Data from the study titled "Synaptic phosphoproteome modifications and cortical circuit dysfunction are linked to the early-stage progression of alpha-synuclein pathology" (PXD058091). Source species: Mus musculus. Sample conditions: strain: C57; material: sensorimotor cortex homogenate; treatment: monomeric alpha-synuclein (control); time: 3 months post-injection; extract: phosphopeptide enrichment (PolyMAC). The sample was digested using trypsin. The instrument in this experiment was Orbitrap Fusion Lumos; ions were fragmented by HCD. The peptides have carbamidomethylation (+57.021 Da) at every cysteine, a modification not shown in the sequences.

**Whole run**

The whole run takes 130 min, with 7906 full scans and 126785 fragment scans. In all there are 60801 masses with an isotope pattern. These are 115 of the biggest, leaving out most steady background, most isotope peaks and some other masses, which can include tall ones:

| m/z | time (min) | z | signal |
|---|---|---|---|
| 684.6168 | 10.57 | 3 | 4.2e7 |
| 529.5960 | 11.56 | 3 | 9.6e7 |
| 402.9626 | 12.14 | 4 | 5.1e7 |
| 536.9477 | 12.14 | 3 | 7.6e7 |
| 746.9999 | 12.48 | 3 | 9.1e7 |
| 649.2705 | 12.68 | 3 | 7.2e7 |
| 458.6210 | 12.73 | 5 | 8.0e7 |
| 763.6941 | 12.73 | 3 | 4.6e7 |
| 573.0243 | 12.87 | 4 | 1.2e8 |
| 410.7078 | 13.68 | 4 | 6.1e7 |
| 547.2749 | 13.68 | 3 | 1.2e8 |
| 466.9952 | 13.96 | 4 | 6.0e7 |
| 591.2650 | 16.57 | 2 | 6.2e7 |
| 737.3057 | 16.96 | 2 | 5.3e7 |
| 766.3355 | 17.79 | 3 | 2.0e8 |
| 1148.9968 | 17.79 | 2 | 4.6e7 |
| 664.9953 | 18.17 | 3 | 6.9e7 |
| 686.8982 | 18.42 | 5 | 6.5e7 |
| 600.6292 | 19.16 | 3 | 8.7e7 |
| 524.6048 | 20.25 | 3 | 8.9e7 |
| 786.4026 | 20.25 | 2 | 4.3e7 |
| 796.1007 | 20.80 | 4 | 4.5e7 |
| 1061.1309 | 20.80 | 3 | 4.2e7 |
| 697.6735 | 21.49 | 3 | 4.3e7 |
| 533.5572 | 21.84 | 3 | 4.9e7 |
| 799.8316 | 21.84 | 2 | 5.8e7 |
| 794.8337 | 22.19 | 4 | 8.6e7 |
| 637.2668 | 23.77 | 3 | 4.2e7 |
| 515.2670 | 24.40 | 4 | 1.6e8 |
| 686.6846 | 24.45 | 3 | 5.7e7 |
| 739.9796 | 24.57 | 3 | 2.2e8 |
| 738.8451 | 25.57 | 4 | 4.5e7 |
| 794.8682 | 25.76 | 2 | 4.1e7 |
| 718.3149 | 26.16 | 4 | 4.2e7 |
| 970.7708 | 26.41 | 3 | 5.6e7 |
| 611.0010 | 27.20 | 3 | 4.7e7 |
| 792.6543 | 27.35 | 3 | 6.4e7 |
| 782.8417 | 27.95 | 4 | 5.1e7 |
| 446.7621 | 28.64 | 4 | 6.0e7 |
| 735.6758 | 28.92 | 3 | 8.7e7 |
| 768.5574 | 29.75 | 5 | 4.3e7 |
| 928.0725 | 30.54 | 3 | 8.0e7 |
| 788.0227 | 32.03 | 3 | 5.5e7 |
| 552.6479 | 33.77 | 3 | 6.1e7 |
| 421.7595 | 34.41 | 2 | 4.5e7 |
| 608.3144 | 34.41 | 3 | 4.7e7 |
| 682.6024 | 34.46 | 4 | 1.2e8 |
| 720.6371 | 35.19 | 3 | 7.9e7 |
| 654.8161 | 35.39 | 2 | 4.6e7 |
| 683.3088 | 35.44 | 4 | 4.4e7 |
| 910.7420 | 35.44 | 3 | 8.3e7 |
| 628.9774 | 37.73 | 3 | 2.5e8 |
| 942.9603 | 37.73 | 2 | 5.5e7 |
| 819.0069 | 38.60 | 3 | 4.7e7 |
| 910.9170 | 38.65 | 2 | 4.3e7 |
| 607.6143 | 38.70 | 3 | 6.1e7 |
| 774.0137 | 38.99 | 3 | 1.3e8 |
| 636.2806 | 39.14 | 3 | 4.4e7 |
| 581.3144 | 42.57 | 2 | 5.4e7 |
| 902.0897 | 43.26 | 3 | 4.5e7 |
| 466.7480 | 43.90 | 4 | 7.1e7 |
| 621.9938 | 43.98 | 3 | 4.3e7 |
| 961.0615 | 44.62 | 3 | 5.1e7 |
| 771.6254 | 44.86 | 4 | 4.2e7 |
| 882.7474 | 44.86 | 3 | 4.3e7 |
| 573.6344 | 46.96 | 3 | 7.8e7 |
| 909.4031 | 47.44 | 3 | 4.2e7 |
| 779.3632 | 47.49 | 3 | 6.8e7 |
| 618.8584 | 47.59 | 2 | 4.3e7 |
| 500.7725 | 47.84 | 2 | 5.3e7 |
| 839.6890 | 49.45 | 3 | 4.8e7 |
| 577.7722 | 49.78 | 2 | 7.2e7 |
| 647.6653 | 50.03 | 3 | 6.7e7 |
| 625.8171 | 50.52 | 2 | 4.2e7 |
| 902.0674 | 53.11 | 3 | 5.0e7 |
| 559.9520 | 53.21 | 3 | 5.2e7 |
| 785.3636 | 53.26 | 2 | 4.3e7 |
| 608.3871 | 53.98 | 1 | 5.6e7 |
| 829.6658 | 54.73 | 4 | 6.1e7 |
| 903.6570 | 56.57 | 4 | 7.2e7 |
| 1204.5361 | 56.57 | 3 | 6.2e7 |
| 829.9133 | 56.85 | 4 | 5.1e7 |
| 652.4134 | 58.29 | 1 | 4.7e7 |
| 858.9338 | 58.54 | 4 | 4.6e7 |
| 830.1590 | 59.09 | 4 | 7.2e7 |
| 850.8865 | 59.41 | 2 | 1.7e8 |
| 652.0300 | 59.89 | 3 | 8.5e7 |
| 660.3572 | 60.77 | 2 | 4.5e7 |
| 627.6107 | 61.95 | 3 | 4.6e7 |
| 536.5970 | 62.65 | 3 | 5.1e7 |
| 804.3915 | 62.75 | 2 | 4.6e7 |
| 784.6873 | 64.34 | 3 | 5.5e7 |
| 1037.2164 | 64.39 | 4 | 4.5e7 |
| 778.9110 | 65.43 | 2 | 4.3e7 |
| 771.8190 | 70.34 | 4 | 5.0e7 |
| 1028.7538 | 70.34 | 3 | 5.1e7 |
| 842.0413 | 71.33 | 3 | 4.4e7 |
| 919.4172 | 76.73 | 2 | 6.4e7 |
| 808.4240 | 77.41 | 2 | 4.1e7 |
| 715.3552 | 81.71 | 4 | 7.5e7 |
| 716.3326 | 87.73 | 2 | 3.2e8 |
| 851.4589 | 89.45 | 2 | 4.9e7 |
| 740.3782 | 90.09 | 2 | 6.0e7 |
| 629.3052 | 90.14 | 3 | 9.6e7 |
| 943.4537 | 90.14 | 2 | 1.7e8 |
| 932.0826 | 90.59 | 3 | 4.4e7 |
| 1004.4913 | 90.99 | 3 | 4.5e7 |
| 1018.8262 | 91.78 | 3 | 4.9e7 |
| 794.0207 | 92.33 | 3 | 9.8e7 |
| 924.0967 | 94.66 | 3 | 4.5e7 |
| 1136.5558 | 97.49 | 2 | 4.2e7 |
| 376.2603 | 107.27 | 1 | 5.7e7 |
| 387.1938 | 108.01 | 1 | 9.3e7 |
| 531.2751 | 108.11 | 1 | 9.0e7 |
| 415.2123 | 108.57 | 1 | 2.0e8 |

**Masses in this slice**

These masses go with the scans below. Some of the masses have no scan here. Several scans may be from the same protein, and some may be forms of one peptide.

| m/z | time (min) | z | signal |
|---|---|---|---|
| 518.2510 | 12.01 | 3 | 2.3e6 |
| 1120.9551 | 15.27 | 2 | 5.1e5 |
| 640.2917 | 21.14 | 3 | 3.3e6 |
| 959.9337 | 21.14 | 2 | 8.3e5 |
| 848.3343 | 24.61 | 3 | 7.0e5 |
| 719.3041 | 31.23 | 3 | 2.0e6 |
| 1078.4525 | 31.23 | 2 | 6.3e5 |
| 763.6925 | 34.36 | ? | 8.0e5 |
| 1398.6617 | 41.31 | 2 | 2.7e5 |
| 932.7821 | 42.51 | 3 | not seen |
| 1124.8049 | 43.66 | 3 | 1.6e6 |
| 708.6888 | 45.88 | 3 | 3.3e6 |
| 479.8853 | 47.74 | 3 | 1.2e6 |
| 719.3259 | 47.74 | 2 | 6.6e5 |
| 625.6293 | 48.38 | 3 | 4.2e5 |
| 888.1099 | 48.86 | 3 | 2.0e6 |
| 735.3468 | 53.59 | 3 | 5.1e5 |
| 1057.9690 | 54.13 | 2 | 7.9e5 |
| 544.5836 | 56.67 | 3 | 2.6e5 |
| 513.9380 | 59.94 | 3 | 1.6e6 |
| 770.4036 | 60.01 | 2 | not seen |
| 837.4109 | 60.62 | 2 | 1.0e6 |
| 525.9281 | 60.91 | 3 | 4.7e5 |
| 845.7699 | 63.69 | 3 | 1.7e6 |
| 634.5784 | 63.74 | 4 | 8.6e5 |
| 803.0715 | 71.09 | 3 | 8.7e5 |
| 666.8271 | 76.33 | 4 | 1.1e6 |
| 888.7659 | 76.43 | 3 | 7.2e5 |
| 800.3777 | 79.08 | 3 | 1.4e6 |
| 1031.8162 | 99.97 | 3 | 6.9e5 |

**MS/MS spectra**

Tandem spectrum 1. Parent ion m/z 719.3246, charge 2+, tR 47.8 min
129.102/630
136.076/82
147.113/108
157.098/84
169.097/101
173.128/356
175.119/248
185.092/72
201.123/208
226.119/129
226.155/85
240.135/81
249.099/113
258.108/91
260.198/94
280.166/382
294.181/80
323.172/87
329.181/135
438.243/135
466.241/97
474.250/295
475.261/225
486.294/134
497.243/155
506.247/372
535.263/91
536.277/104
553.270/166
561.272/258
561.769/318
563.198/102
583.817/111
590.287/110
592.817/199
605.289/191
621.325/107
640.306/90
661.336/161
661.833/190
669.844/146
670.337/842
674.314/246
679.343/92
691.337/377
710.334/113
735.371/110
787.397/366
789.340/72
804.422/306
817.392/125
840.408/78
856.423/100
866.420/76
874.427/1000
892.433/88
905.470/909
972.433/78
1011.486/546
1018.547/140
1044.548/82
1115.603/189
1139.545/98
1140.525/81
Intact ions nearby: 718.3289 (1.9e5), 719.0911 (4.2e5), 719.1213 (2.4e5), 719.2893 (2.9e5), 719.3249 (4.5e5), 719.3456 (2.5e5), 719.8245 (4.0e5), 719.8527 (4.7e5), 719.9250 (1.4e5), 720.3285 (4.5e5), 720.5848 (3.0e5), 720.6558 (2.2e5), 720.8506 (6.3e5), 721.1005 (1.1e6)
Possible sequences:
1. SIQHSIS[Phospho]MPAMR, probability 0.99
From: Isoform 3 of Tumor protein D52 (Tpd52, Q62393-3) (or a close relative)
Peak annotations: {"175.119": "y1", "474.250": "y4", "605.289": "y5", "201.123": "b2", "329.181": "b3", "466.241": "b4", "553.270": "b5", "674.314": "y6-H3PO4", "787.397": "y7-H3PO4", "874.427": "y8-H3PO4", "1011.486": "y9-H3PO4", "506.247": "y9-H3PO4(2+)", "1139.545": "y10-H3PO4", "535.263": "b5-H2O", "735.371": "b7-H3PO4", "866.420": "b8-H3PO4", "173.128": "a2", "438.243": "a4", "670.337": "p-H3PO4(2+)", "169.097": "internal-PA"}

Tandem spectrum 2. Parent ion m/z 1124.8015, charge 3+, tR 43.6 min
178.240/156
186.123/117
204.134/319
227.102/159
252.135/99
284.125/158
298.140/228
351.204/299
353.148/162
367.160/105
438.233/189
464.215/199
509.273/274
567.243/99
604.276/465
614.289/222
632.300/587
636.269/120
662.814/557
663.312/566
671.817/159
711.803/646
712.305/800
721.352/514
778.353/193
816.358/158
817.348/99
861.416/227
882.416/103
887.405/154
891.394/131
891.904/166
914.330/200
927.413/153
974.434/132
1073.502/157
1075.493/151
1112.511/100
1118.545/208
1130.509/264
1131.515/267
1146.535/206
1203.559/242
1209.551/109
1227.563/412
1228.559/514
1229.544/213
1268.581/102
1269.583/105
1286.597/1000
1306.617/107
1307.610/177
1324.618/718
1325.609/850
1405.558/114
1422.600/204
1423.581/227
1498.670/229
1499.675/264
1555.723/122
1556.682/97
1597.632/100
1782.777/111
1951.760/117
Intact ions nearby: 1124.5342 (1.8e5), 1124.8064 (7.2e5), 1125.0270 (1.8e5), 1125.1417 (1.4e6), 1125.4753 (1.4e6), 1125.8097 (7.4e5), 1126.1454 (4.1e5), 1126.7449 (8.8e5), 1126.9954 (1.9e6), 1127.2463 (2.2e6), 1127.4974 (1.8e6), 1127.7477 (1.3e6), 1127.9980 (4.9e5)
Possible sequences:
1. SSTEARPGTSTAGT[Phospho]PDGPEAPPGPDAS[Phospho]PDASFGK, probability 0.99
From: Membrane-associated phosphatidylinositol transfer protein 1 (Pitpnm1, O35954)
Peak annotations: {"204.134": "y2", "351.204": "y3", "438.233": "y4", "509.273": "y5", "721.352": "y7", "1422.600": "y14", "711.803": "y14(2+)", "632.300": "b6", "887.405": "b9", "1075.493": "b11", "1146.535": "b12", "1203.559": "b13", "186.123": "y2-H2O", "861.416": "y9-H3PO4", "1073.502": "y11-H3PO4", "1130.509": "y12-H3PO4", "1227.563": "y13-H3PO4", "1324.618": "y14-H3PO4", "1405.558": "y14-NH3", "662.814": "y14-H3PO4(2+)", "614.289": "b6-H2O", "1286.597": "b14-H3PO4", "1498.670": "b16-H3PO4", "1555.723": "b17-H3PO4", "778.353": "b17-H3PO4(2+)", "891.394": "b19-H3PO4(2+)", "1423.581": "b29-H2O(2+)", "1118.545": "a12", "227.102": "internal-PE", "252.135": "internal-PPG", "284.125": "internal-GPE", "298.140": "internal-PEA", "367.160": "internal-PDGP", "464.215": "internal-PPGPD", "567.243": "internal-PDGPEA", "663.312": "y14-H3PO4(2+) 13C", "712.305": "y14(2+) 13C", "1131.515": "y12-H3PO4 13C", "1228.559": "y13-H3PO4 13C", "1499.675": "b16-H3PO4 13C"}

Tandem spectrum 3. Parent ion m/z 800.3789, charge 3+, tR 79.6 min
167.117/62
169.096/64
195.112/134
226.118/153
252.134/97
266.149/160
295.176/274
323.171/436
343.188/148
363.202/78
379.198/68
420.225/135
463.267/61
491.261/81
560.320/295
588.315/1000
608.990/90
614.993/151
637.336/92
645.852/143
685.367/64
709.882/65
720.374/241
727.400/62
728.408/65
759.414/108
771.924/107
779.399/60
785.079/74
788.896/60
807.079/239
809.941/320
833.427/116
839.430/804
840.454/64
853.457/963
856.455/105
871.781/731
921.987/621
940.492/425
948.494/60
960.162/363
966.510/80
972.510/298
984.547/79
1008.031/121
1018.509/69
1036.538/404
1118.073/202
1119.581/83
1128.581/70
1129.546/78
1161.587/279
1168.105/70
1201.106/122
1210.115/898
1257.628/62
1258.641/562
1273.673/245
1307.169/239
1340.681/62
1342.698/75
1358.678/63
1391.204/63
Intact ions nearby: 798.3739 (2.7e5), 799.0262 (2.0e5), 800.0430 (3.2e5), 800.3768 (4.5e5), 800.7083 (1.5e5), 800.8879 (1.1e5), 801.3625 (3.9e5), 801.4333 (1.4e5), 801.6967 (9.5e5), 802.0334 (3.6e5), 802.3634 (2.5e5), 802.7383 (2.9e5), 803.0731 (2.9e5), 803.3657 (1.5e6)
Possible sequences:
1. QHSY[Phospho]DTFVDLQKEEAALAPR selected as M+1, probability 0.55
2. something unlisted, probability 0.45
From: Glutamate receptor ionotropic, NMDA 2B (Grin2b, Q01097), if the peptide is right
Peak annotations: {"727.400": "y7", "856.455": "y8", "984.547": "y9", "839.430": "y8-NH3", "420.225": "y8-NH3(2+)", "728.408": "y7 13C"}

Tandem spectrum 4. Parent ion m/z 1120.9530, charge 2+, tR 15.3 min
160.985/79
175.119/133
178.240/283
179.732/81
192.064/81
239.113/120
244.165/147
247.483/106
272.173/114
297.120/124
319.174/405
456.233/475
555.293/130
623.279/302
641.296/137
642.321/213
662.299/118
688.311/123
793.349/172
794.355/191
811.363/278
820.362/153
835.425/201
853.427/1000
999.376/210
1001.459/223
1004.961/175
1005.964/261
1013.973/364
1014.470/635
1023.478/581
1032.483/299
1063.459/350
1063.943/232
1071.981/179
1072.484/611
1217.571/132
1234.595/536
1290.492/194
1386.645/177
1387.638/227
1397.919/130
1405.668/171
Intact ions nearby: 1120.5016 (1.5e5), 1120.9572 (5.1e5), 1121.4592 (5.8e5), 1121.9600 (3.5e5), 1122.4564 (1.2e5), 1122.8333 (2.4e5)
Possible sequences:
1. DSLSTHTS[Phospho]PSQS[Phospho]PNSVHGSR, probability 0.50
2. DSLSTHT[Phospho]SPSQS[Phospho]PNSVHGSR, probability 0.35
3. DSLSTHTS[Phospho]PS[Phospho]QSPNSVHGSR, probability 0.05
From: Rabenosyn-5 (Rbsn, Q80Y56)
Peak annotations (best match): {"175.119": "y1", "319.174": "y3", "456.233": "y4", "555.293": "y5", "642.321": "y6", "853.427": "y8", "1063.459": "y19(2+)", "641.296": "b6", "835.425": "y8-H2O", "1234.595": "y12-H3PO4", "820.362": "y15-H3PO4(2+)", "1014.470": "y19-H3PO4(2+)", "623.279": "b6-H2O", "811.363": "b8-H3PO4", "1290.492": "b12-H3PO4", "1071.981": "p-H3PO4(2+)", "239.113": "internal-TH"}

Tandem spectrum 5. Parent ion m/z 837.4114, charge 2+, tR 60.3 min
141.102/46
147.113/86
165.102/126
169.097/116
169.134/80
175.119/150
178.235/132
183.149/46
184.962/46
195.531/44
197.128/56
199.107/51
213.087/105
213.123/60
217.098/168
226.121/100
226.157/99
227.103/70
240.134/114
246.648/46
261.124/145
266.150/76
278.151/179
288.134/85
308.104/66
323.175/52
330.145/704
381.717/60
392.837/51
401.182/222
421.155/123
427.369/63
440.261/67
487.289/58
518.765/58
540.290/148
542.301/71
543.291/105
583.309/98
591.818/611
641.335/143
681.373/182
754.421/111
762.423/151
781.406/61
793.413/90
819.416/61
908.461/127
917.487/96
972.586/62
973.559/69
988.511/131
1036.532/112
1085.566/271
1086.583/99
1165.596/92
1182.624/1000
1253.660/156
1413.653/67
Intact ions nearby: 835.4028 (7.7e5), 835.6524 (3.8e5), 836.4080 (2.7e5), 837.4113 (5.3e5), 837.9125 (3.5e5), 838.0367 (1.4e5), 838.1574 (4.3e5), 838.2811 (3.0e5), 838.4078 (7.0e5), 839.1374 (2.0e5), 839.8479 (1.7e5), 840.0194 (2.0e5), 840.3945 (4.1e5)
Possible sequences:
1. [Acetyl]-AFCAPPAYLTHQQK, probability 0.99
From: NADH dehydrogenase [ubiquinone] 1 beta subcomplex subunit 9 (Ndufb9, Q9CQJ8)
Peak annotations: {"147.113": "y1", "540.290": "y4", "641.335": "y5", "754.421": "y6", "917.487": "y7", "988.511": "y8", "1085.566": "y9", "543.291": "y9(2+)", "1182.624": "y10", "591.818": "y10(2+)", "1253.660": "y11", "261.124": "b2", "421.155": "b3", "1165.596": "y10-NH3", "583.309": "y10-NH3(2+)", "141.102": "internal-AP-CO", "169.097": "internal-AP", "266.150": "internal-APP", "308.104": "internal-FC", "542.301": "internal-PPAYL"}

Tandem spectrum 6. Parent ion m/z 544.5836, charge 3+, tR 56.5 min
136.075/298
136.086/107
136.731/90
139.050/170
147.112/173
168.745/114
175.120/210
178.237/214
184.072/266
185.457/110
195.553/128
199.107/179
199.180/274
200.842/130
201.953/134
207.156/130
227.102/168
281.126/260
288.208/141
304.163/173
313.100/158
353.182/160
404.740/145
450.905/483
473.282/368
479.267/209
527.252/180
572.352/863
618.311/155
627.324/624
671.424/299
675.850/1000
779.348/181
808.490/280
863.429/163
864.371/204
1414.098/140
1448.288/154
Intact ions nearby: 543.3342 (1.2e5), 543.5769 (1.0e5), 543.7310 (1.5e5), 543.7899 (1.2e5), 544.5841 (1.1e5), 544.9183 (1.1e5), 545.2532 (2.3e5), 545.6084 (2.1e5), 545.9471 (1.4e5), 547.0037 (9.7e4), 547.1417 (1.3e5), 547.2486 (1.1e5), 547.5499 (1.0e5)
Possible sequences:
1. S[Phospho]NPGSWDHVVGQIR, probability 0.99
From: Isoform 4 of Synaptotagmin-7 (Syt7, Q9R0N7-4) (or a close relative)
Peak annotations: {"175.120": "y1", "288.208": "y2", "473.282": "y4", "572.352": "y5", "671.424": "y6", "808.490": "y7", "404.740": "y7(2+)", "627.324": "y11(2+)", "675.850": "y12(2+)", "450.905": "y12(3+)", "618.311": "y11-H2O(2+)", "184.072": "b2-H3PO4", "281.126": "b3-H3PO4"}

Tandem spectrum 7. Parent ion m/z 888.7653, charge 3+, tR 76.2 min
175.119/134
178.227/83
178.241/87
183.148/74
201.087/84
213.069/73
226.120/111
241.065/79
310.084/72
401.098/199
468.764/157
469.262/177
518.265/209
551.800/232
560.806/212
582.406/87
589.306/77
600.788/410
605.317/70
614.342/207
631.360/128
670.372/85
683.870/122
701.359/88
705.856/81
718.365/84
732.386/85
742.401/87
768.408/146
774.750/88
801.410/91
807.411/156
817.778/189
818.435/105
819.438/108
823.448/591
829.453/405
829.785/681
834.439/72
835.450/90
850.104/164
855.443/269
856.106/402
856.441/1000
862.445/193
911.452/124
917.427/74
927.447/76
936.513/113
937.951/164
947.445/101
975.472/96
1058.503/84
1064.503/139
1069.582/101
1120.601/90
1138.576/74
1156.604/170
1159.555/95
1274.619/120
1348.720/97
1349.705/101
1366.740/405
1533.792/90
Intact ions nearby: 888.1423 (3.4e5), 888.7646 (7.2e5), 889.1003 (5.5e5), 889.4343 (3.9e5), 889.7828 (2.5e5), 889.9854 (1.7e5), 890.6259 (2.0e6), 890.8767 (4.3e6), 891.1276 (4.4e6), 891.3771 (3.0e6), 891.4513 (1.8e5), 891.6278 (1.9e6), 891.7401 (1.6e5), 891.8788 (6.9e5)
Possible sequences:
1. FPAAARPRS[Phospho]PS[Phospho]PISTLSHLAGSAGR, probability 0.90
From: Metabotropic glutamate receptor 5 (Grm5, Q3UVX5)
Peak annotations: {"175.119": "y1", "518.265": "y6", "631.360": "y7", "768.408": "y8", "855.443": "y9", "1069.582": "y11", "1156.604": "y12", "1366.740": "y14", "683.870": "y14(2+)", "614.342": "b6", "1138.576": "y12-H2O", "1348.720": "y14-H2O", "1349.705": "y14-NH3", "936.513": "b9-H3PO4", "468.764": "b9-H3PO4(2+)", "600.788": "b11-H3PO4(2+)", "705.856": "b13-H3PO4(2+)", "856.441": "b16-H3PO4(2+)", "856.106": "p-H3PO4(3+)", "469.262": "b9-H3PO4(2+) 13C"}

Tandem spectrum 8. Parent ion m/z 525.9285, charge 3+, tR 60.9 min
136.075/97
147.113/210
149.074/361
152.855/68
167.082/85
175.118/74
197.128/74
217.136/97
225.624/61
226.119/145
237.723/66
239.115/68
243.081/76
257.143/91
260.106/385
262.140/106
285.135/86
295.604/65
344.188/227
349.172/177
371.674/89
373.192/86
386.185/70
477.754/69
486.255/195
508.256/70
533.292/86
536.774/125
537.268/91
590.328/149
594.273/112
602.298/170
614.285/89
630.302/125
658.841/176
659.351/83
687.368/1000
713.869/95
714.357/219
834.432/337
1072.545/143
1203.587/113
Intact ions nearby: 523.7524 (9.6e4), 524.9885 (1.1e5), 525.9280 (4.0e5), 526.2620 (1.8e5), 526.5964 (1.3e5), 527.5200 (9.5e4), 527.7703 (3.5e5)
Possible sequences:
1. MQIMTHFPGAISDK, probability 0.99
From: D-beta-hydroxybutyrate dehydrogenase, mitochondrial (Bdh1, Q80XN0)
Peak annotations: {"147.113": "y1", "262.140": "y2", "349.172": "y3", "533.292": "y5", "687.368": "y7", "344.188": "y7(2+)", "834.432": "y8", "486.255": "y9(2+)", "1072.545": "y10", "536.774": "y10(2+)", "1203.587": "y11", "602.298": "y11(2+)", "658.841": "y12(2+)", "260.106": "b2", "373.192": "b3", "371.674": "b6(2+)", "713.869": "y13-H2O(2+)", "714.357": "y13-NH3(2+)", "243.081": "b2-NH3", "226.119": "internal-PGA", "239.115": "internal-TH", "257.143": "internal-HF-CO", "285.135": "internal-HF", "386.185": "internal-THF"}

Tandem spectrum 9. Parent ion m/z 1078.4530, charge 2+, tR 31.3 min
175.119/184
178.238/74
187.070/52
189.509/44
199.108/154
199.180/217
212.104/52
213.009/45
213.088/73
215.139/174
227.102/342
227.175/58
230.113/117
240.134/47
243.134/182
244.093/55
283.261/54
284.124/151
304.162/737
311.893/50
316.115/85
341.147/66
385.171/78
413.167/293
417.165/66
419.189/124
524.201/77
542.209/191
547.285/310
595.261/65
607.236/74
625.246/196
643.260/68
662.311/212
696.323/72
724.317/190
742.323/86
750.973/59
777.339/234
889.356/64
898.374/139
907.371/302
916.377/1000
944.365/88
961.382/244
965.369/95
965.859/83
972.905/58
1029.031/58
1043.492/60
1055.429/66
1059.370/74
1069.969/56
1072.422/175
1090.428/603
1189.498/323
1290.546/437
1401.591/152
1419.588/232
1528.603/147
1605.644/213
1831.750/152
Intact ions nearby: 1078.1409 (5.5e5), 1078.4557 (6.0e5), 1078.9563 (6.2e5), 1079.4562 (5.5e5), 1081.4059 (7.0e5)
Possible sequences:
1. LLPEGEETVES[Phospho]DDDKDER, probability 0.99
From: UPF0690 protein C1orf52 homolog (Q9CWU4)
Peak annotations: {"175.119": "y1", "304.162": "y2", "419.189": "y3", "547.285": "y4", "662.311": "y5", "777.339": "y6", "1059.370": "y8", "965.369": "y16(2+)", "227.175": "b2", "961.382": "y8-H3PO4", "1090.428": "y9-H3PO4", "1189.498": "y10-H3PO4", "1290.546": "y11-H3PO4", "1419.588": "y12-H3PO4", "1605.644": "y14-H3PO4", "1831.750": "y16-H3PO4", "916.377": "y16-H3PO4(2+)", "199.180": "a2", "187.070": "internal-EG", "199.108": "internal-PE-CO", "227.102": "internal-PE", "284.124": "internal-PEG", "316.115": "internal-EGE", "413.167": "internal-PEGE", "417.165": "internal-GEET", "542.209": "internal-PEGEE", "643.260": "internal-PEGEET"}

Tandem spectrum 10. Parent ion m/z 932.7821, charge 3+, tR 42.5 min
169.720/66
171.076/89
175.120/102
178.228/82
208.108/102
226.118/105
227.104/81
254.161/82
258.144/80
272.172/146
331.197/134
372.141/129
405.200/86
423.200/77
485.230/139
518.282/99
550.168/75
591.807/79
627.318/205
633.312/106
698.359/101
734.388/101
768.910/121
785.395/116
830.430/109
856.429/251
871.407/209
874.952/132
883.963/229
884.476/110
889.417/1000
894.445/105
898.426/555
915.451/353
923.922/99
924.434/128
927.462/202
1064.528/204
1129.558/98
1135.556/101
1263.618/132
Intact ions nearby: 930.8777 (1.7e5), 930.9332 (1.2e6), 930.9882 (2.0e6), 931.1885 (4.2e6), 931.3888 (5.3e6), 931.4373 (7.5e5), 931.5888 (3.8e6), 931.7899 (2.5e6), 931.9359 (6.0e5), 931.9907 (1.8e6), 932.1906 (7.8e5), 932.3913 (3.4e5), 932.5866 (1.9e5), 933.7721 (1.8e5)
Possible sequences:
1. QPSQPTTSQS[Phospho]LGQLQAHAASAPGSNPR, probability 0.25
2. QPSQPTTS[Phospho]QSLGQLQAHAASAPGSNPR, probability 0.20
3. QPSQPT[Phospho]TSQSLGQLQAHAASAPGSNPR, probability 0.15
4. QPS[Phospho]QPTTSQSLGQLQAHAASAPGSNPR, probability 0.15
5. something unlisted, probability 0.25
From: Isoform 4 of Synaptotagmin-7 (Syt7, Q9R0N7-4) (or a close relative), if the peptide is right
Peak annotations (best match): {"175.120": "y1", "272.172": "y2", "627.318": "y6", "698.359": "y7", "785.395": "y8", "856.429": "y9", "927.462": "y10", "1064.528": "y11", "1135.556": "y12", "1263.618": "y13", "226.118": "b2", "254.161": "y2-H2O", "1129.558": "y23-H3PO4(2+)", "208.108": "b2-H2O", "423.200": "b4-H2O"}

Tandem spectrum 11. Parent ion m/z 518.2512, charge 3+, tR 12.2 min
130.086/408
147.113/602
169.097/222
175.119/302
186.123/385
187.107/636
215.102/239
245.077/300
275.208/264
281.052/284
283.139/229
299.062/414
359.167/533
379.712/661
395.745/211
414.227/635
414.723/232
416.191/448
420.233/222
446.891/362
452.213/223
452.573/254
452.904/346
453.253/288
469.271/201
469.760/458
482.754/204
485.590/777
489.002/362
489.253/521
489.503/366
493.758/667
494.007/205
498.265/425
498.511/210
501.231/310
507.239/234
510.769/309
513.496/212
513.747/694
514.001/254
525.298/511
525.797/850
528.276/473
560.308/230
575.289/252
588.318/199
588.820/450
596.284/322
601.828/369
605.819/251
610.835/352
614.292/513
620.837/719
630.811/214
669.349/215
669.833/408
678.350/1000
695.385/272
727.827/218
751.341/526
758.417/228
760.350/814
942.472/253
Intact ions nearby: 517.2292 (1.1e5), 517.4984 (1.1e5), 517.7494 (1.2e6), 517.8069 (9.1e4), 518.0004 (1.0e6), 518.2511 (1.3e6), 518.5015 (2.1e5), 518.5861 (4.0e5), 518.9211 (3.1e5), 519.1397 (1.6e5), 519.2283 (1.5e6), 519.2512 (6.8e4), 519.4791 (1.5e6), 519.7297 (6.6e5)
Possible sequences:
1. VDGKLDS[Phospho]PSRSPSK, probability 0.99
From: Phospholipid transfer protein C2CD2L (C2cd2l, Q80X80)
Peak annotations: {"147.113": "y1", "758.417": "y7", "379.712": "y7(2+)", "669.833": "y12(2+)", "215.102": "b2", "130.086": "y1-NH3", "414.227": "y8-H3PO4(2+)", "942.472": "y9-H3PO4", "528.276": "y10-H3PO4(2+)", "620.837": "y12-H3PO4(2+)", "678.350": "y13-H3PO4(2+)", "187.107": "a2", "485.590": "p-H3PO4(3+)"}

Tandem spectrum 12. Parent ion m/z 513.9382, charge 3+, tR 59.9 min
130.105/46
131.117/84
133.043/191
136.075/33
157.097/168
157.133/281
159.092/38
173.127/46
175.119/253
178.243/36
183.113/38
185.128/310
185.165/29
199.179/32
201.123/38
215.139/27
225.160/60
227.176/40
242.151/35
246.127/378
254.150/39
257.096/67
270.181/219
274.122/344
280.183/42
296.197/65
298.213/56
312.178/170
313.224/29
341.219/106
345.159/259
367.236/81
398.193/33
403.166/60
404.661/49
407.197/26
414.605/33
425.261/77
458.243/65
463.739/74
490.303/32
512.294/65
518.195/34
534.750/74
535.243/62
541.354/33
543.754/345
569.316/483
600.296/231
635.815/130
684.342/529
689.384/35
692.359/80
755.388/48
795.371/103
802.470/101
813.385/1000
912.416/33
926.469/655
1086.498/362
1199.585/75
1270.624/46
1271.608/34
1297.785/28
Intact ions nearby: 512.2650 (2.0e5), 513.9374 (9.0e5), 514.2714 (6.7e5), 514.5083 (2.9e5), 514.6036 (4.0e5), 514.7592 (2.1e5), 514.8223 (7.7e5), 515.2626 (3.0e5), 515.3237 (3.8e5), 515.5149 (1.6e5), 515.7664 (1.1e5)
Possible sequences:
1. GVIALCIEDGSIHR, probability 0.99
From: Succinate dehydrogenase [ubiquinone] flavoprotein subunit, mitochondrial (Sdha, Q8K2B3)
Peak annotations: {"175.119": "y1", "312.178": "y2", "425.261": "y3", "512.294": "y4", "569.316": "y5", "684.342": "y6", "813.385": "y7", "407.197": "y7(2+)", "926.469": "y8", "463.739": "y8(2+)", "1086.498": "y9", "543.754": "y9(2+)", "1199.585": "y10", "600.296": "y10(2+)", "1270.624": "y11", "635.815": "y11(2+)", "692.359": "y12(2+)", "157.097": "b2", "270.181": "b3", "341.219": "b4", "795.371": "y7-H2O", "398.193": "y7-H2O(2+)", "534.750": "y9-H2O(2+)", "535.243": "y9-NH3(2+)", "313.224": "a4", "157.133": "internal-IA-CO", "173.127": "internal-SI-CO", "183.113": "internal-SI-H2O", "185.128": "internal-IA", "201.123": "internal-SI", "246.127": "internal-LC-CO", "274.122": "internal-LC", "298.213": "internal-IAL", "345.159": "internal-ALC", "403.166": "internal-CIE", "458.243": "internal-IALC", "518.195": "internal-CIED", "133.043": "imm C(cam)"}

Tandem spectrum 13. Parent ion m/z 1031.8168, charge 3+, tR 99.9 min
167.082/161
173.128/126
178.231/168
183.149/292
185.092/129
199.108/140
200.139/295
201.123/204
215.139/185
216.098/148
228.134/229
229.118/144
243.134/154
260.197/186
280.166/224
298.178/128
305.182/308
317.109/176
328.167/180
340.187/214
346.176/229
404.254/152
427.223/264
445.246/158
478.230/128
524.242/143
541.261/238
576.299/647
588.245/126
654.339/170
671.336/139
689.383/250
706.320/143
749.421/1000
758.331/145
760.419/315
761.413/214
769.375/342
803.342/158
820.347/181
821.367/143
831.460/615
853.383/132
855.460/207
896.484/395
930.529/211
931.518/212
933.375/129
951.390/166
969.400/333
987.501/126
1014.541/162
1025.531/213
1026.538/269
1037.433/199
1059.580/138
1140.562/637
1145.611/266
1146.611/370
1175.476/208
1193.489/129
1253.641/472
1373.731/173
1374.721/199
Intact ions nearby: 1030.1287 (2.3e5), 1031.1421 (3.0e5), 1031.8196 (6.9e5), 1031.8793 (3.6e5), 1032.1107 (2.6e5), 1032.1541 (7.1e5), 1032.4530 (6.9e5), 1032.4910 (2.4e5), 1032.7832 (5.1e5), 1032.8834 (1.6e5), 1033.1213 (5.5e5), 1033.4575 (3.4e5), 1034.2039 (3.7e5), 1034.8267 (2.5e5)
Possible sequences:
1. S[Phospho]YSSSSGSLMPSLENLDLSQVAAISNDLK, probability 0.45
2. SYSS[Phospho]SSGSLMPSLENLDLSQVAAISNDLK, probability 0.10
3. SYS[Phospho]SSSGSLMPSLENLDLSQVAAISNDLK, probability 0.10
4. SYSSS[Phospho]SGSLMPSLENLDLSQVAAISNDLK, probability 0.10
5. something unlisted, probability 0.25
From: Neurofilament light polypeptide (Nefl, P08551), if the peptide is right
Peak annotations (best match): {"260.197": "y2", "576.299": "y5", "689.383": "y6", "760.419": "y7", "831.460": "y8", "930.529": "y9", "1145.611": "y11", "1373.731": "y13", "969.400": "b10-H3PO4", "1146.611": "y11 13C"}

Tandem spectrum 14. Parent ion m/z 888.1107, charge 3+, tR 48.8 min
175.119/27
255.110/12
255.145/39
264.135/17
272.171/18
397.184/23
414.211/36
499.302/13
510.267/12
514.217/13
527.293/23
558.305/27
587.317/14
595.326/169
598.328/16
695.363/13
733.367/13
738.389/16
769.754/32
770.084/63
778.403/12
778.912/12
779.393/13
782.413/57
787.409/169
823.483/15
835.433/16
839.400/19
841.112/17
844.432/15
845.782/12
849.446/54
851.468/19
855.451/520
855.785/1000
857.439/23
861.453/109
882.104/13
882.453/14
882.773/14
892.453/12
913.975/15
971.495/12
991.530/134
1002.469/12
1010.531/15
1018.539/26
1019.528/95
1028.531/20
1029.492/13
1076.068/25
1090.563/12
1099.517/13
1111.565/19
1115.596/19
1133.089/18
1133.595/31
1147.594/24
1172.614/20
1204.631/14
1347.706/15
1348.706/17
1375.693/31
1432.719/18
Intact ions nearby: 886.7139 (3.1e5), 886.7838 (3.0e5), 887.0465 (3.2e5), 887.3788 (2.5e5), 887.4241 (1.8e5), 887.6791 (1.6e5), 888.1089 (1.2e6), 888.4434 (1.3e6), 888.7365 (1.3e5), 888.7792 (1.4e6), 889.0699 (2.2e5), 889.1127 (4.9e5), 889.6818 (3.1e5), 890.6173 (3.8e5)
Possible sequences:
1. AADRLPNLAS[Phospho]PSAEGPPRPSPGTAPR, probability 0.98
From: Target of Myb1 membrane trafficking protein (Tom1, O88746)
Peak annotations: {"175.119": "y1", "272.171": "y2", "598.328": "y6", "782.413": "y8", "595.326": "y12(2+)", "695.363": "y14(2+)", "787.409": "y16(2+)", "414.211": "b4", "527.293": "b5", "738.389": "b7", "851.468": "b8", "255.145": "y2-NH3", "1018.539": "y10-NH3", "1115.596": "y11-NH3", "558.305": "y11-NH3(2+)", "1172.614": "y12-NH3", "778.403": "y16-H2O(2+)", "857.439": "y18-H3PO4(2+)", "913.975": "y19-H3PO4(2+)", "1019.528": "y21-H3PO4(2+)", "1076.068": "y22-H3PO4(2+)", "397.184": "b4-NH3", "510.267": "b5-NH3", "991.530": "b10-H3PO4", "1375.693": "b14-H3PO4", "1432.719": "b15-H3PO4", "1111.565": "b23-H3PO4(2+)", "499.302": "a5", "823.483": "a8", "855.451": "p-H3PO4(3+)", "882.104": "p-H2O(3+)", "855.785": "p-H3PO4(3+) 13C"}

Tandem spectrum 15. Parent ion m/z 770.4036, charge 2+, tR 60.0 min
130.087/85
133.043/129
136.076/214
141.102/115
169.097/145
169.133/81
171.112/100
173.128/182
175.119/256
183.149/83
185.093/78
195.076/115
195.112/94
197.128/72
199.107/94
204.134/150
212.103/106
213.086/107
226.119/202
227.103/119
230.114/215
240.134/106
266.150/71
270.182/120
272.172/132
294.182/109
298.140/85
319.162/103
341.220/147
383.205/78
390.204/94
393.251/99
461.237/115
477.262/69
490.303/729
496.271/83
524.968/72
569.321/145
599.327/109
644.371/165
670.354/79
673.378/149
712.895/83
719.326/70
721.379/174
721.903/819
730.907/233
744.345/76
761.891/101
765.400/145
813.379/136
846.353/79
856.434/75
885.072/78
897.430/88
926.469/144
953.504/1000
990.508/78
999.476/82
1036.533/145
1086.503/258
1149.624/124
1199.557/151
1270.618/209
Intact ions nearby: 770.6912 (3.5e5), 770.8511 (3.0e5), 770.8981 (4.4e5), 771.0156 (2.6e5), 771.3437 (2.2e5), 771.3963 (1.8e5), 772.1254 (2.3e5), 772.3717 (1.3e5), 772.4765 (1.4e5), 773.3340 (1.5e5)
The same neutral mass as scan 12, in a different charge state and at about the same time. Shared peaks include that scan's b3, b4, y1, y5, y7, y8, y9 and y11.
Possible sequences:
1. GVIALCIEDGSIHR, probability 0.99
From: Succinate dehydrogenase [ubiquinone] flavoprotein subunit, mitochondrial (Sdha, Q8K2B3)
Peak annotations: {"175.119": "y1", "569.321": "y5", "813.379": "y7", "926.469": "y8", "1086.503": "y9", "1270.618": "y11", "270.182": "b3", "341.220": "b4", "761.891": "p-NH3(2+)", "133.043": "imm C(cam)"}

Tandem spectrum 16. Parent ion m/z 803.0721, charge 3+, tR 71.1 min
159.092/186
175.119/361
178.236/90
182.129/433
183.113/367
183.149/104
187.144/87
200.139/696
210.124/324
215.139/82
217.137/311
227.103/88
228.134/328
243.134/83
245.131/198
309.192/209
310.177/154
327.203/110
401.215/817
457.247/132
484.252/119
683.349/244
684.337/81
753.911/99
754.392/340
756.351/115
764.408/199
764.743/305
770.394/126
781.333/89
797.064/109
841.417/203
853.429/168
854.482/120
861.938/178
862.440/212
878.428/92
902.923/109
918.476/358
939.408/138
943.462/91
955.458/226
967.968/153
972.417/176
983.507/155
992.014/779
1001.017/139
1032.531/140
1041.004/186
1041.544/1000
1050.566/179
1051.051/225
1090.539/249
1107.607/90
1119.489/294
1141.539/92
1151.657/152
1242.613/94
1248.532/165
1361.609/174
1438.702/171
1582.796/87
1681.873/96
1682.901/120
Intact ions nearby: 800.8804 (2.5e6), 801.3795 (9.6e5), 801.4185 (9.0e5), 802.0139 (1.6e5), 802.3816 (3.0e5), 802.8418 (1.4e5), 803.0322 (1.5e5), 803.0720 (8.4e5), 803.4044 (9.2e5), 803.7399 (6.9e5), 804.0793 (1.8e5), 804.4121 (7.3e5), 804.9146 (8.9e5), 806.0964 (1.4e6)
Possible sequences:
1. QVVFLQRPVTWNSAAQT[Phospho]PER, probability 0.99
From: Raftlin-2 (Rftn2, Q8CHX7)
Peak annotations: {"175.119": "y1", "401.215": "y3", "781.333": "y6", "1041.004": "y17(2+)", "1090.539": "y18(2+)", "228.134": "b2", "327.203": "b3", "484.252": "y4-H3PO4", "683.349": "y6-H3PO4", "754.392": "y7-H3PO4", "841.417": "y8-H3PO4", "955.458": "y9-H3PO4", "1141.539": "y10-H3PO4", "1438.702": "y13-H3PO4", "861.938": "y15-H3PO4(2+)", "918.476": "y16-H3PO4(2+)", "992.014": "y17-H3PO4(2+)", "1041.544": "y18-H3PO4(2+)", "210.124": "b2-H2O", "309.192": "b3-H2O", "310.177": "b3-NH3", "457.247": "b4-NH3", "854.482": "b7-NH3", "1151.657": "b10-NH3", "200.139": "a2", "797.064": "p-H2O(3+)", "227.103": "internal-PE", "159.092": "imm W", "862.440": "y15-H3PO4(2+) 13C"}

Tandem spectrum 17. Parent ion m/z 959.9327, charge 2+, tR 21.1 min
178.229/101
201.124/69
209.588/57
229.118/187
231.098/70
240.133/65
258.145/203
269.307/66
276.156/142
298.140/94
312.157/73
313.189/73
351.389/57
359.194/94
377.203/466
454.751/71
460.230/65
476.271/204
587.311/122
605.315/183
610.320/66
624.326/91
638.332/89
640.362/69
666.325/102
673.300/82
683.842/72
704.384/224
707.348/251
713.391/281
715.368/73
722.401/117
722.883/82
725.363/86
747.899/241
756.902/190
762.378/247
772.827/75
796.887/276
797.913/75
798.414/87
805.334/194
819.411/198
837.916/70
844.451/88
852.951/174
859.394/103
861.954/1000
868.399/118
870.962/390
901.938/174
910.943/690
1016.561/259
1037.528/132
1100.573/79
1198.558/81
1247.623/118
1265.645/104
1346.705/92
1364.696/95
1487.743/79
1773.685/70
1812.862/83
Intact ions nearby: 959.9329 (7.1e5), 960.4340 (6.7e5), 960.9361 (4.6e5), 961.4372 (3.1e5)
Possible sequences:
1. LDS[Phospho]PSRS[Phospho]PSKVEVTEK, probability 0.90
From: Phospholipid transfer protein C2CD2L (C2cd2l, Q80X80)
Peak annotations: {"276.156": "y2", "377.203": "y3", "476.271": "y4", "605.315": "y5", "704.384": "y6", "1016.561": "y9", "762.378": "y13(2+)", "229.118": "b2", "258.145": "y2-H2O", "359.194": "y3-H2O", "587.311": "y5-H2O", "713.391": "y13-H3PO4(2+)", "796.887": "y14-H3PO4(2+)", "298.140": "b3-H3PO4", "638.332": "b6-H3PO4", "805.334": "b7-H3PO4", "201.124": "a2", "910.943": "p-H3PO4(2+)", "231.098": "internal-TE", "313.189": "internal-PSK", "640.362": "internal-PSKVEV"}

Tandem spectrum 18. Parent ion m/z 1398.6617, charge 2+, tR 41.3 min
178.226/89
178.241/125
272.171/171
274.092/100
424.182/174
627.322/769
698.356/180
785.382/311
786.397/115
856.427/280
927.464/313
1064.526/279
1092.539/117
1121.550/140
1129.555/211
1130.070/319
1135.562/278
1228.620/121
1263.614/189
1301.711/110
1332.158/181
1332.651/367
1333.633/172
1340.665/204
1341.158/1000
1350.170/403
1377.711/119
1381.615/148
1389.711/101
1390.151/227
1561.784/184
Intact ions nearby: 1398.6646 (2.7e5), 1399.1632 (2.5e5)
Possible sequences:
1. QPSQPTTS[Phospho]QSLGQLQAHAASAPGSNPR, probability 0.30
2. QPSQPTTSQS[Phospho]LGQLQAHAASAPGSNPR, probability 0.25
3. QPSQPTT[Phospho]SQSLGQLQAHAASAPGSNPR, probability 0.15
4. QPSQPT[Phospho]TSQSLGQLQAHAASAPGSNPR, probability 0.15
5. something unlisted, probability 0.15
From: Isoform 4 of Synaptotagmin-7 (Syt7, Q9R0N7-4) (or a close relative)
Peak annotations (best match): {"272.171": "y2", "627.322": "y6", "698.356": "y7", "785.382": "y8", "856.427": "y9", "927.464": "y10", "1064.526": "y11", "1135.562": "y12", "1263.614": "y13", "1561.784": "y16", "1129.555": "y23-H3PO4(2+)", "424.182": "b4-NH3", "1390.151": "p-NH3(2+)"}

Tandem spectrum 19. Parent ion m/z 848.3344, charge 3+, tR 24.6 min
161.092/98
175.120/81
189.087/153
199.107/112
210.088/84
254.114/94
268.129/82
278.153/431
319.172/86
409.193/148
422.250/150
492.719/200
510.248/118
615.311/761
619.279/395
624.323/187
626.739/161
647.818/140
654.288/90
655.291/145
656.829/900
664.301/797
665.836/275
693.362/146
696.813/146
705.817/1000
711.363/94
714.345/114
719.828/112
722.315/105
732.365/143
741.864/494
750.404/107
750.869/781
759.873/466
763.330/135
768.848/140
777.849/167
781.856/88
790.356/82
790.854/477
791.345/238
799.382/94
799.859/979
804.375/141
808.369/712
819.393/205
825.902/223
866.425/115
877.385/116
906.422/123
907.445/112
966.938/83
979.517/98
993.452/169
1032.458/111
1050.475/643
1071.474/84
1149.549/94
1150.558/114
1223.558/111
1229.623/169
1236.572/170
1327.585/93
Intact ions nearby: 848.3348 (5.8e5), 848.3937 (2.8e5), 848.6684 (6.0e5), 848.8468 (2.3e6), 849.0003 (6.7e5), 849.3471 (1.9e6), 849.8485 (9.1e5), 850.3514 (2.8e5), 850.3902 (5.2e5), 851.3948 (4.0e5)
Possible sequences:
1. STPES[Phospho]GES[Phospho]DKESVGSSSLGNEGSR, probability 0.60
2. ST[Phospho]PES[Phospho]GESDKESVGSSSLGNEGSR, probability 0.05
3. ST[Phospho]PESGES[Phospho]DKESVGSSSLGNEGSR, probability 0.05
4. something unlisted, probability 0.30
From: OTU domain-containing protein 7B (Otud7b, B2RUR8), if the peptide is right
Peak annotations (best match): {"175.120": "y1", "319.172": "y3", "619.279": "y6", "732.365": "y7", "819.393": "y8", "906.422": "y9", "993.452": "y10", "1050.475": "y11", "1149.549": "y12", "1236.572": "y13", "189.087": "b2", "714.345": "y7-H2O", "1032.458": "y11-H2O", "268.129": "b3-H2O", "161.092": "a2", "1150.558": "y12 13C"}

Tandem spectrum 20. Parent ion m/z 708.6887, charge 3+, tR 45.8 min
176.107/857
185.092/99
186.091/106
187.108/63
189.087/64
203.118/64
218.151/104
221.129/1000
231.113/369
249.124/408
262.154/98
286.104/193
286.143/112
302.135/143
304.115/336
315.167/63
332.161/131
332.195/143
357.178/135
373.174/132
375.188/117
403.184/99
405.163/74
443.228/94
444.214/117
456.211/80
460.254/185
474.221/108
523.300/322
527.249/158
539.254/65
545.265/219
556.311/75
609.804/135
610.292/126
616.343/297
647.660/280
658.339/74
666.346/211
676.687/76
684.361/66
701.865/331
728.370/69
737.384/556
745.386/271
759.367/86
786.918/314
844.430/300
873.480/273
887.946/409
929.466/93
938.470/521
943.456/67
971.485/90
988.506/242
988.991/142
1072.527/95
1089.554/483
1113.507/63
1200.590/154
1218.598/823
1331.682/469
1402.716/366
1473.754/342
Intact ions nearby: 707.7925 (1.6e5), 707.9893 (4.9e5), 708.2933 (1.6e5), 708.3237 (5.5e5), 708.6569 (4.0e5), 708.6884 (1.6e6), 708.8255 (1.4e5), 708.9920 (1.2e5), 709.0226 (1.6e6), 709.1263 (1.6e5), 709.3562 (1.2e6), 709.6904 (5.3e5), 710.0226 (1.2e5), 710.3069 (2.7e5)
Possible sequences:
1. FTTSDVAAIETDKEGVQNAK, probability 0.99
From: Hexokinase-1 (Hk1, P17710)
Peak annotations: {"218.151": "y2", "332.195": "y3", "460.254": "y4", "616.343": "y6", "745.386": "y7", "873.480": "y8", "988.506": "y9", "1089.554": "y10", "1218.598": "y11", "609.804": "y11(2+)", "1331.682": "y12", "666.346": "y12(2+)", "1402.716": "y13", "701.865": "y13(2+)", "1473.754": "y14", "737.384": "y14(2+)", "786.918": "y15(2+)", "844.430": "y16(2+)", "887.946": "y17(2+)", "938.470": "y18(2+)", "988.991": "y19(2+)", "249.124": "b2", "315.167": "y3-NH3", "443.228": "y4-NH3", "971.485": "y9-NH3", "1072.527": "y10-NH3", "1200.590": "y11-H2O", "929.466": "y18-H2O(2+)", "231.113": "b2-H2O", "332.161": "b3-H2O", "221.129": "a2", "189.087": "internal-TS", "286.104": "internal-TSD-H2O", "286.143": "internal-DVA", "302.135": "internal-SDV", "304.115": "internal-TSD", "357.178": "internal-DVAA", "373.174": "internal-DKE", "403.184": "internal-TSDV", "405.163": "internal-TTSD", "474.221": "internal-ETDK"}

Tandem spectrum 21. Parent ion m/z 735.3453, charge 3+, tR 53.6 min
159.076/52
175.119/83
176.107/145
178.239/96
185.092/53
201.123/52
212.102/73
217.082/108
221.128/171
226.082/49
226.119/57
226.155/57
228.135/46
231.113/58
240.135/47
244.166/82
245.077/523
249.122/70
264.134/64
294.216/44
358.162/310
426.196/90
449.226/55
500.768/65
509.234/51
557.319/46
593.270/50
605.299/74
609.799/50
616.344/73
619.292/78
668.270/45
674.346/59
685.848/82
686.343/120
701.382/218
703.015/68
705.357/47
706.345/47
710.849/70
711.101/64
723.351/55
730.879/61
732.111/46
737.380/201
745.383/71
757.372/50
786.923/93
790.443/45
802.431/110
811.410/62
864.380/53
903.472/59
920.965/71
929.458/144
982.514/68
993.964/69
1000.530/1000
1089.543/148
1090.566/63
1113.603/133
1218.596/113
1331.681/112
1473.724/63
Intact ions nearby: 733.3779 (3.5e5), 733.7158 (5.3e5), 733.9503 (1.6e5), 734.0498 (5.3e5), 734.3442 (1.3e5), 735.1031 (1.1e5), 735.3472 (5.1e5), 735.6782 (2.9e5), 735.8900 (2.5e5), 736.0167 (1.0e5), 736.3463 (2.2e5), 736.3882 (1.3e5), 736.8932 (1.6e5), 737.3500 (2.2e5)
Against scan 20, the neutral mass is about 79.97 Da heavier. Shared peaks include scan 20's y6, y7, y10, y11, y11(2+), y12, y14(2+) and y15(2+).
Possible sequences:
1. FTTS[Phospho]DVAAIETDKEGVQNAK, probability 0.55
2. FTT[Phospho]SDVAAIETDKEGVQNAK, probability 0.35
From: Hexokinase-1 (Hk1, P17710)
Peak annotations (best match): {"616.344": "y6", "745.383": "y7", "1089.543": "y10", "1218.596": "y11", "609.799": "y11(2+)", "1331.681": "y12", "737.380": "y14(2+)", "786.923": "y15(2+)", "249.122": "b2", "201.123": "y2-NH3", "929.458": "y18-H3PO4(2+)", "231.113": "b2-H2O", "864.380": "b16-NH3(2+)", "221.128": "a2"}
Probable second peptide in the scan: DEILPTTPISEQK (2+), giving b2 245.077, b3 358.162, y6 701.382, y7 802.431, y8 903.472, y9 1000.530

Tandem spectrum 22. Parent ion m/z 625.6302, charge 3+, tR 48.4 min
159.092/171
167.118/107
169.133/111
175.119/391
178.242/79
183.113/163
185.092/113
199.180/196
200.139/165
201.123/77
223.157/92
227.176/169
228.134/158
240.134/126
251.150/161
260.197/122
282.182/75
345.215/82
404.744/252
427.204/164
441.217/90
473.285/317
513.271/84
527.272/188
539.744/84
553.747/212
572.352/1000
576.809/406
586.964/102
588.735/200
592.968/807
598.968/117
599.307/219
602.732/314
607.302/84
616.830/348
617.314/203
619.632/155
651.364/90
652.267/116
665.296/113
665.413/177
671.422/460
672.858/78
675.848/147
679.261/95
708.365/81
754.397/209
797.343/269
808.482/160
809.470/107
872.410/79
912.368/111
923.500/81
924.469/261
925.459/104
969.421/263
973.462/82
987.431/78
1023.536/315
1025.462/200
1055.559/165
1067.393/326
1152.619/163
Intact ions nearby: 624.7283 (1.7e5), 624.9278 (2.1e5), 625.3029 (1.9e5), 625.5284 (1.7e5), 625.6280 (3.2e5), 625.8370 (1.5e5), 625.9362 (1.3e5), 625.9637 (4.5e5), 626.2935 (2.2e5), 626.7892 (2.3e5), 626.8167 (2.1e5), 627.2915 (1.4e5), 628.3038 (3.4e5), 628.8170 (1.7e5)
Against scan 6, this peptide measures about 243.14 Da heavier. Shared peaks include that scan's y1, y4, y5, y6, y7, y7(2+) and y12(2+).
Possible sequences:
1. S[Phospho]RSNPGSWDHVVGQIR, probability 0.65
2. SRS[Phospho]NPGSWDHVVGQIR, probability 0.35
From: Isoform 4 of Synaptotagmin-7 (Syt7, Q9R0N7-4) (or a close relative)
Peak annotations (best match): {"175.119": "y1", "473.285": "y4", "572.352": "y5", "671.422": "y6", "808.482": "y7", "404.744": "y7(2+)", "923.500": "y8", "675.848": "y12(2+)", "679.261": "b6", "1067.393": "b9", "602.732": "b10(2+)", "652.267": "b11(2+)", "427.204": "b4-H3PO4", "969.421": "b9-H3PO4", "553.747": "b10-H3PO4(2+)", "592.968": "p-H3PO4(3+)", "619.632": "p-H2O(3+)", "159.092": "imm W"}

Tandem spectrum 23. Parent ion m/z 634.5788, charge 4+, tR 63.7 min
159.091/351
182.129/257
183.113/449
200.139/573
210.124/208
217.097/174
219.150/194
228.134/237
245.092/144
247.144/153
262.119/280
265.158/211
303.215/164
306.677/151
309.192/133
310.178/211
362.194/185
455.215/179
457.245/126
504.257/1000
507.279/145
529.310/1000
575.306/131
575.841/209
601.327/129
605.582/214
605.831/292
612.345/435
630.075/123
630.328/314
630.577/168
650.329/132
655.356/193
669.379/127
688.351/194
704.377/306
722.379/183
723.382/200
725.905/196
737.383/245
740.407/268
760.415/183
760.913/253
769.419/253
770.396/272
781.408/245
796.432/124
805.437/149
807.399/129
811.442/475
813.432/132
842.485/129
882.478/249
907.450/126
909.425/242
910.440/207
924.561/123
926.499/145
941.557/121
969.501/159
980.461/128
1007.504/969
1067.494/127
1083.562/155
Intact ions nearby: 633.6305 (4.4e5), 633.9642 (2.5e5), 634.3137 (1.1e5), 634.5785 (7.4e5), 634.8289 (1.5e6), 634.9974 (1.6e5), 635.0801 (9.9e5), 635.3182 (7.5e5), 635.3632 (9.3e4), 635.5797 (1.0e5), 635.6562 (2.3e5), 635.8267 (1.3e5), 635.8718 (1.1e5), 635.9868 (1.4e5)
Compared with scan 16, this peptide measures about 128.09 Da heavier. Recurring here: that scan's b2. Moved by the same mass: that scan's y1 to 303.215 (y2 here), y3 to 529.310 (y4 here), y6 to 909.425 (y7 here).
Possible sequences:
1. QVVFLQRPVTWNSAAQT[Phospho]PERK, probability 0.99
From: Raftlin-2 (Rftn2, Q8CHX7)
Peak annotations: {"303.215": "y2", "529.310": "y4", "265.158": "y4(2+)", "909.425": "y7", "455.215": "y7(2+)", "980.461": "y8", "1067.494": "y9", "650.329": "y16(3+)", "228.134": "b2", "612.345": "y5-H3PO4", "306.677": "y5-H3PO4(2+)", "740.407": "y6-H3PO4", "811.442": "y7-H3PO4", "882.478": "y8-H3PO4", "969.501": "y9-H3PO4", "1083.562": "y10-H3PO4", "210.124": "b2-H2O", "309.192": "b3-H2O", "310.178": "b3-NH3", "457.245": "b4-NH3", "575.841": "b10-H2O(2+)", "669.379": "b11-NH3(2+)", "725.905": "b12-H2O(2+)", "769.419": "b13-H2O(2+)", "805.437": "b14-NH3(2+)", "200.139": "a2", "630.075": "p-H2O(4+)", "630.328": "p-NH3(4+)", "219.150": "internal-VF-CO", "247.144": "internal-VF", "159.091": "imm W", "630.577": "p-NH3(4+) 13C"}

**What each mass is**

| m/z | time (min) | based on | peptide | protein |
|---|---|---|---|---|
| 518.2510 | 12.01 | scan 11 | VDGKLDS[Phospho]PSRSPSK | C2cd2l |
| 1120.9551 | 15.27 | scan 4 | DSLSTHTS[Phospho]PSQS[Phospho]PNSVHGSR (site uncertain) | Rbsn |
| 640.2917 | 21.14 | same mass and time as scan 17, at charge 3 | LDS[Phospho]PSRS[Phospho]PSKVEVTEK | C2cd2l |
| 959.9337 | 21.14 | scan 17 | LDS[Phospho]PSRS[Phospho]PSKVEVTEK | C2cd2l |
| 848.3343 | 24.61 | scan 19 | STPES[Phospho]GES[Phospho]DKESVGSSSLGNEGSR (uncertain) | Otud7b, if the peptide is right |
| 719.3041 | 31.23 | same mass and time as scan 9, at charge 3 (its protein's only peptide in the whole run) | LLPEGEETVES[Phospho]DDDKDER | UPF0690 protein C1orf52 homolog (Q9CWU4) (rests on one peptide) |
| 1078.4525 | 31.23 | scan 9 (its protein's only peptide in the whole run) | LLPEGEETVES[Phospho]DDDKDER | UPF0690 protein C1orf52 homolog (Q9CWU4) (rests on one peptide) |
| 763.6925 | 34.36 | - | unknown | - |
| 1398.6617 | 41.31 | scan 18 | QPSQPTTS[Phospho]QSLGQLQAHAASAPGSNPR (site uncertain) | Syt7 (or a close relative) |
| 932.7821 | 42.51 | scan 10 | QPSQPTTSQS[Phospho]LGQLQAHAASAPGSNPR (only a guess) | Syt7 (or a close relative), if the peptide is right |
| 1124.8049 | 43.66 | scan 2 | SSTEARPGTSTAGT[Phospho]PDGPEAPPGPDAS[Phospho]PDASFGK | Pitpnm1 |
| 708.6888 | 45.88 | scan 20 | FTTSDVAAIETDKEGVQNAK | Hk1 |
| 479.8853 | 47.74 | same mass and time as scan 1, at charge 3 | SIQHSIS[Phospho]MPAMR | Tpd52 (or a close relative) |
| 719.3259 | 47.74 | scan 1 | SIQHSIS[Phospho]MPAMR | Tpd52 (or a close relative) |
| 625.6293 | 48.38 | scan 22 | S[Phospho]RSNPGSWDHVVGQIR (site uncertain) | Syt7 (or a close relative) |
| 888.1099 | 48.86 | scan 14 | AADRLPNLAS[Phospho]PSAEGPPRPSPGTAPR | Tom1 |
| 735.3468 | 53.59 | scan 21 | FTTS[Phospho]DVAAIETDKEGVQNAK (site uncertain) | Hk1 |
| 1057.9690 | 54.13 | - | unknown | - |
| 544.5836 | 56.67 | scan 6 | S[Phospho]NPGSWDHVVGQIR | Syt7 (or a close relative) |
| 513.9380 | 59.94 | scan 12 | GVIALCIEDGSIHR | Sdha |
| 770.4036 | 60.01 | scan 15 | GVIALCIEDGSIHR | Sdha |
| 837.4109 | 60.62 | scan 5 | [Acetyl]-AFCAPPAYLTHQQK | Ndufb9 |
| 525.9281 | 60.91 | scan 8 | MQIMTHFPGAISDK | Bdh1 |
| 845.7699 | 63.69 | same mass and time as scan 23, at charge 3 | QVVFLQRPVTWNSAAQT[Phospho]PERK | Rftn2 |
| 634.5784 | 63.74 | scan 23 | QVVFLQRPVTWNSAAQT[Phospho]PERK | Rftn2 |
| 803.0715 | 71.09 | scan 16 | QVVFLQRPVTWNSAAQT[Phospho]PER | Rftn2 |
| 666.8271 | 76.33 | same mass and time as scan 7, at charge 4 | FPAAARPRS[Phospho]PS[Phospho]PISTLSHLAGSAGR | Grm5 |
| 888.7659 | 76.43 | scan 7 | FPAAARPRS[Phospho]PS[Phospho]PISTLSHLAGSAGR | Grm5 |
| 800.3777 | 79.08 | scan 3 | QHSY[Phospho]DTFVDLQKEEAALAPR selected as M+1 (uncertain) | Grin2b, if the peptide is right |
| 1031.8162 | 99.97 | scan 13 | S[Phospho]YSSSSGSLMPSLENLDLSQVAAISNDLK (only a guess) | Nefl, if the peptide is right |

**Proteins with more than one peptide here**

- Scans 6, 18 and 22: 3 peptides of Isoform 4 of Synaptotagmin-7 (Syt7, Q9R0N7-4). These scans cover residues 120-146 and 170-185 of its 567 residues. Each could also come from a close relative. Scan 10 may belong here too.
- Scans 11 and 17: 2 peptides of Phospholipid transfer protein C2CD2L (C2cd2l, Q80X80). These scans cover residues 458-477 of its 706 residues.
- Scans 16 and 23: 2 peptides of Raftlin-2 (Rftn2, Q8CHX7). These scans cover residues 392-412 of its 500 residues.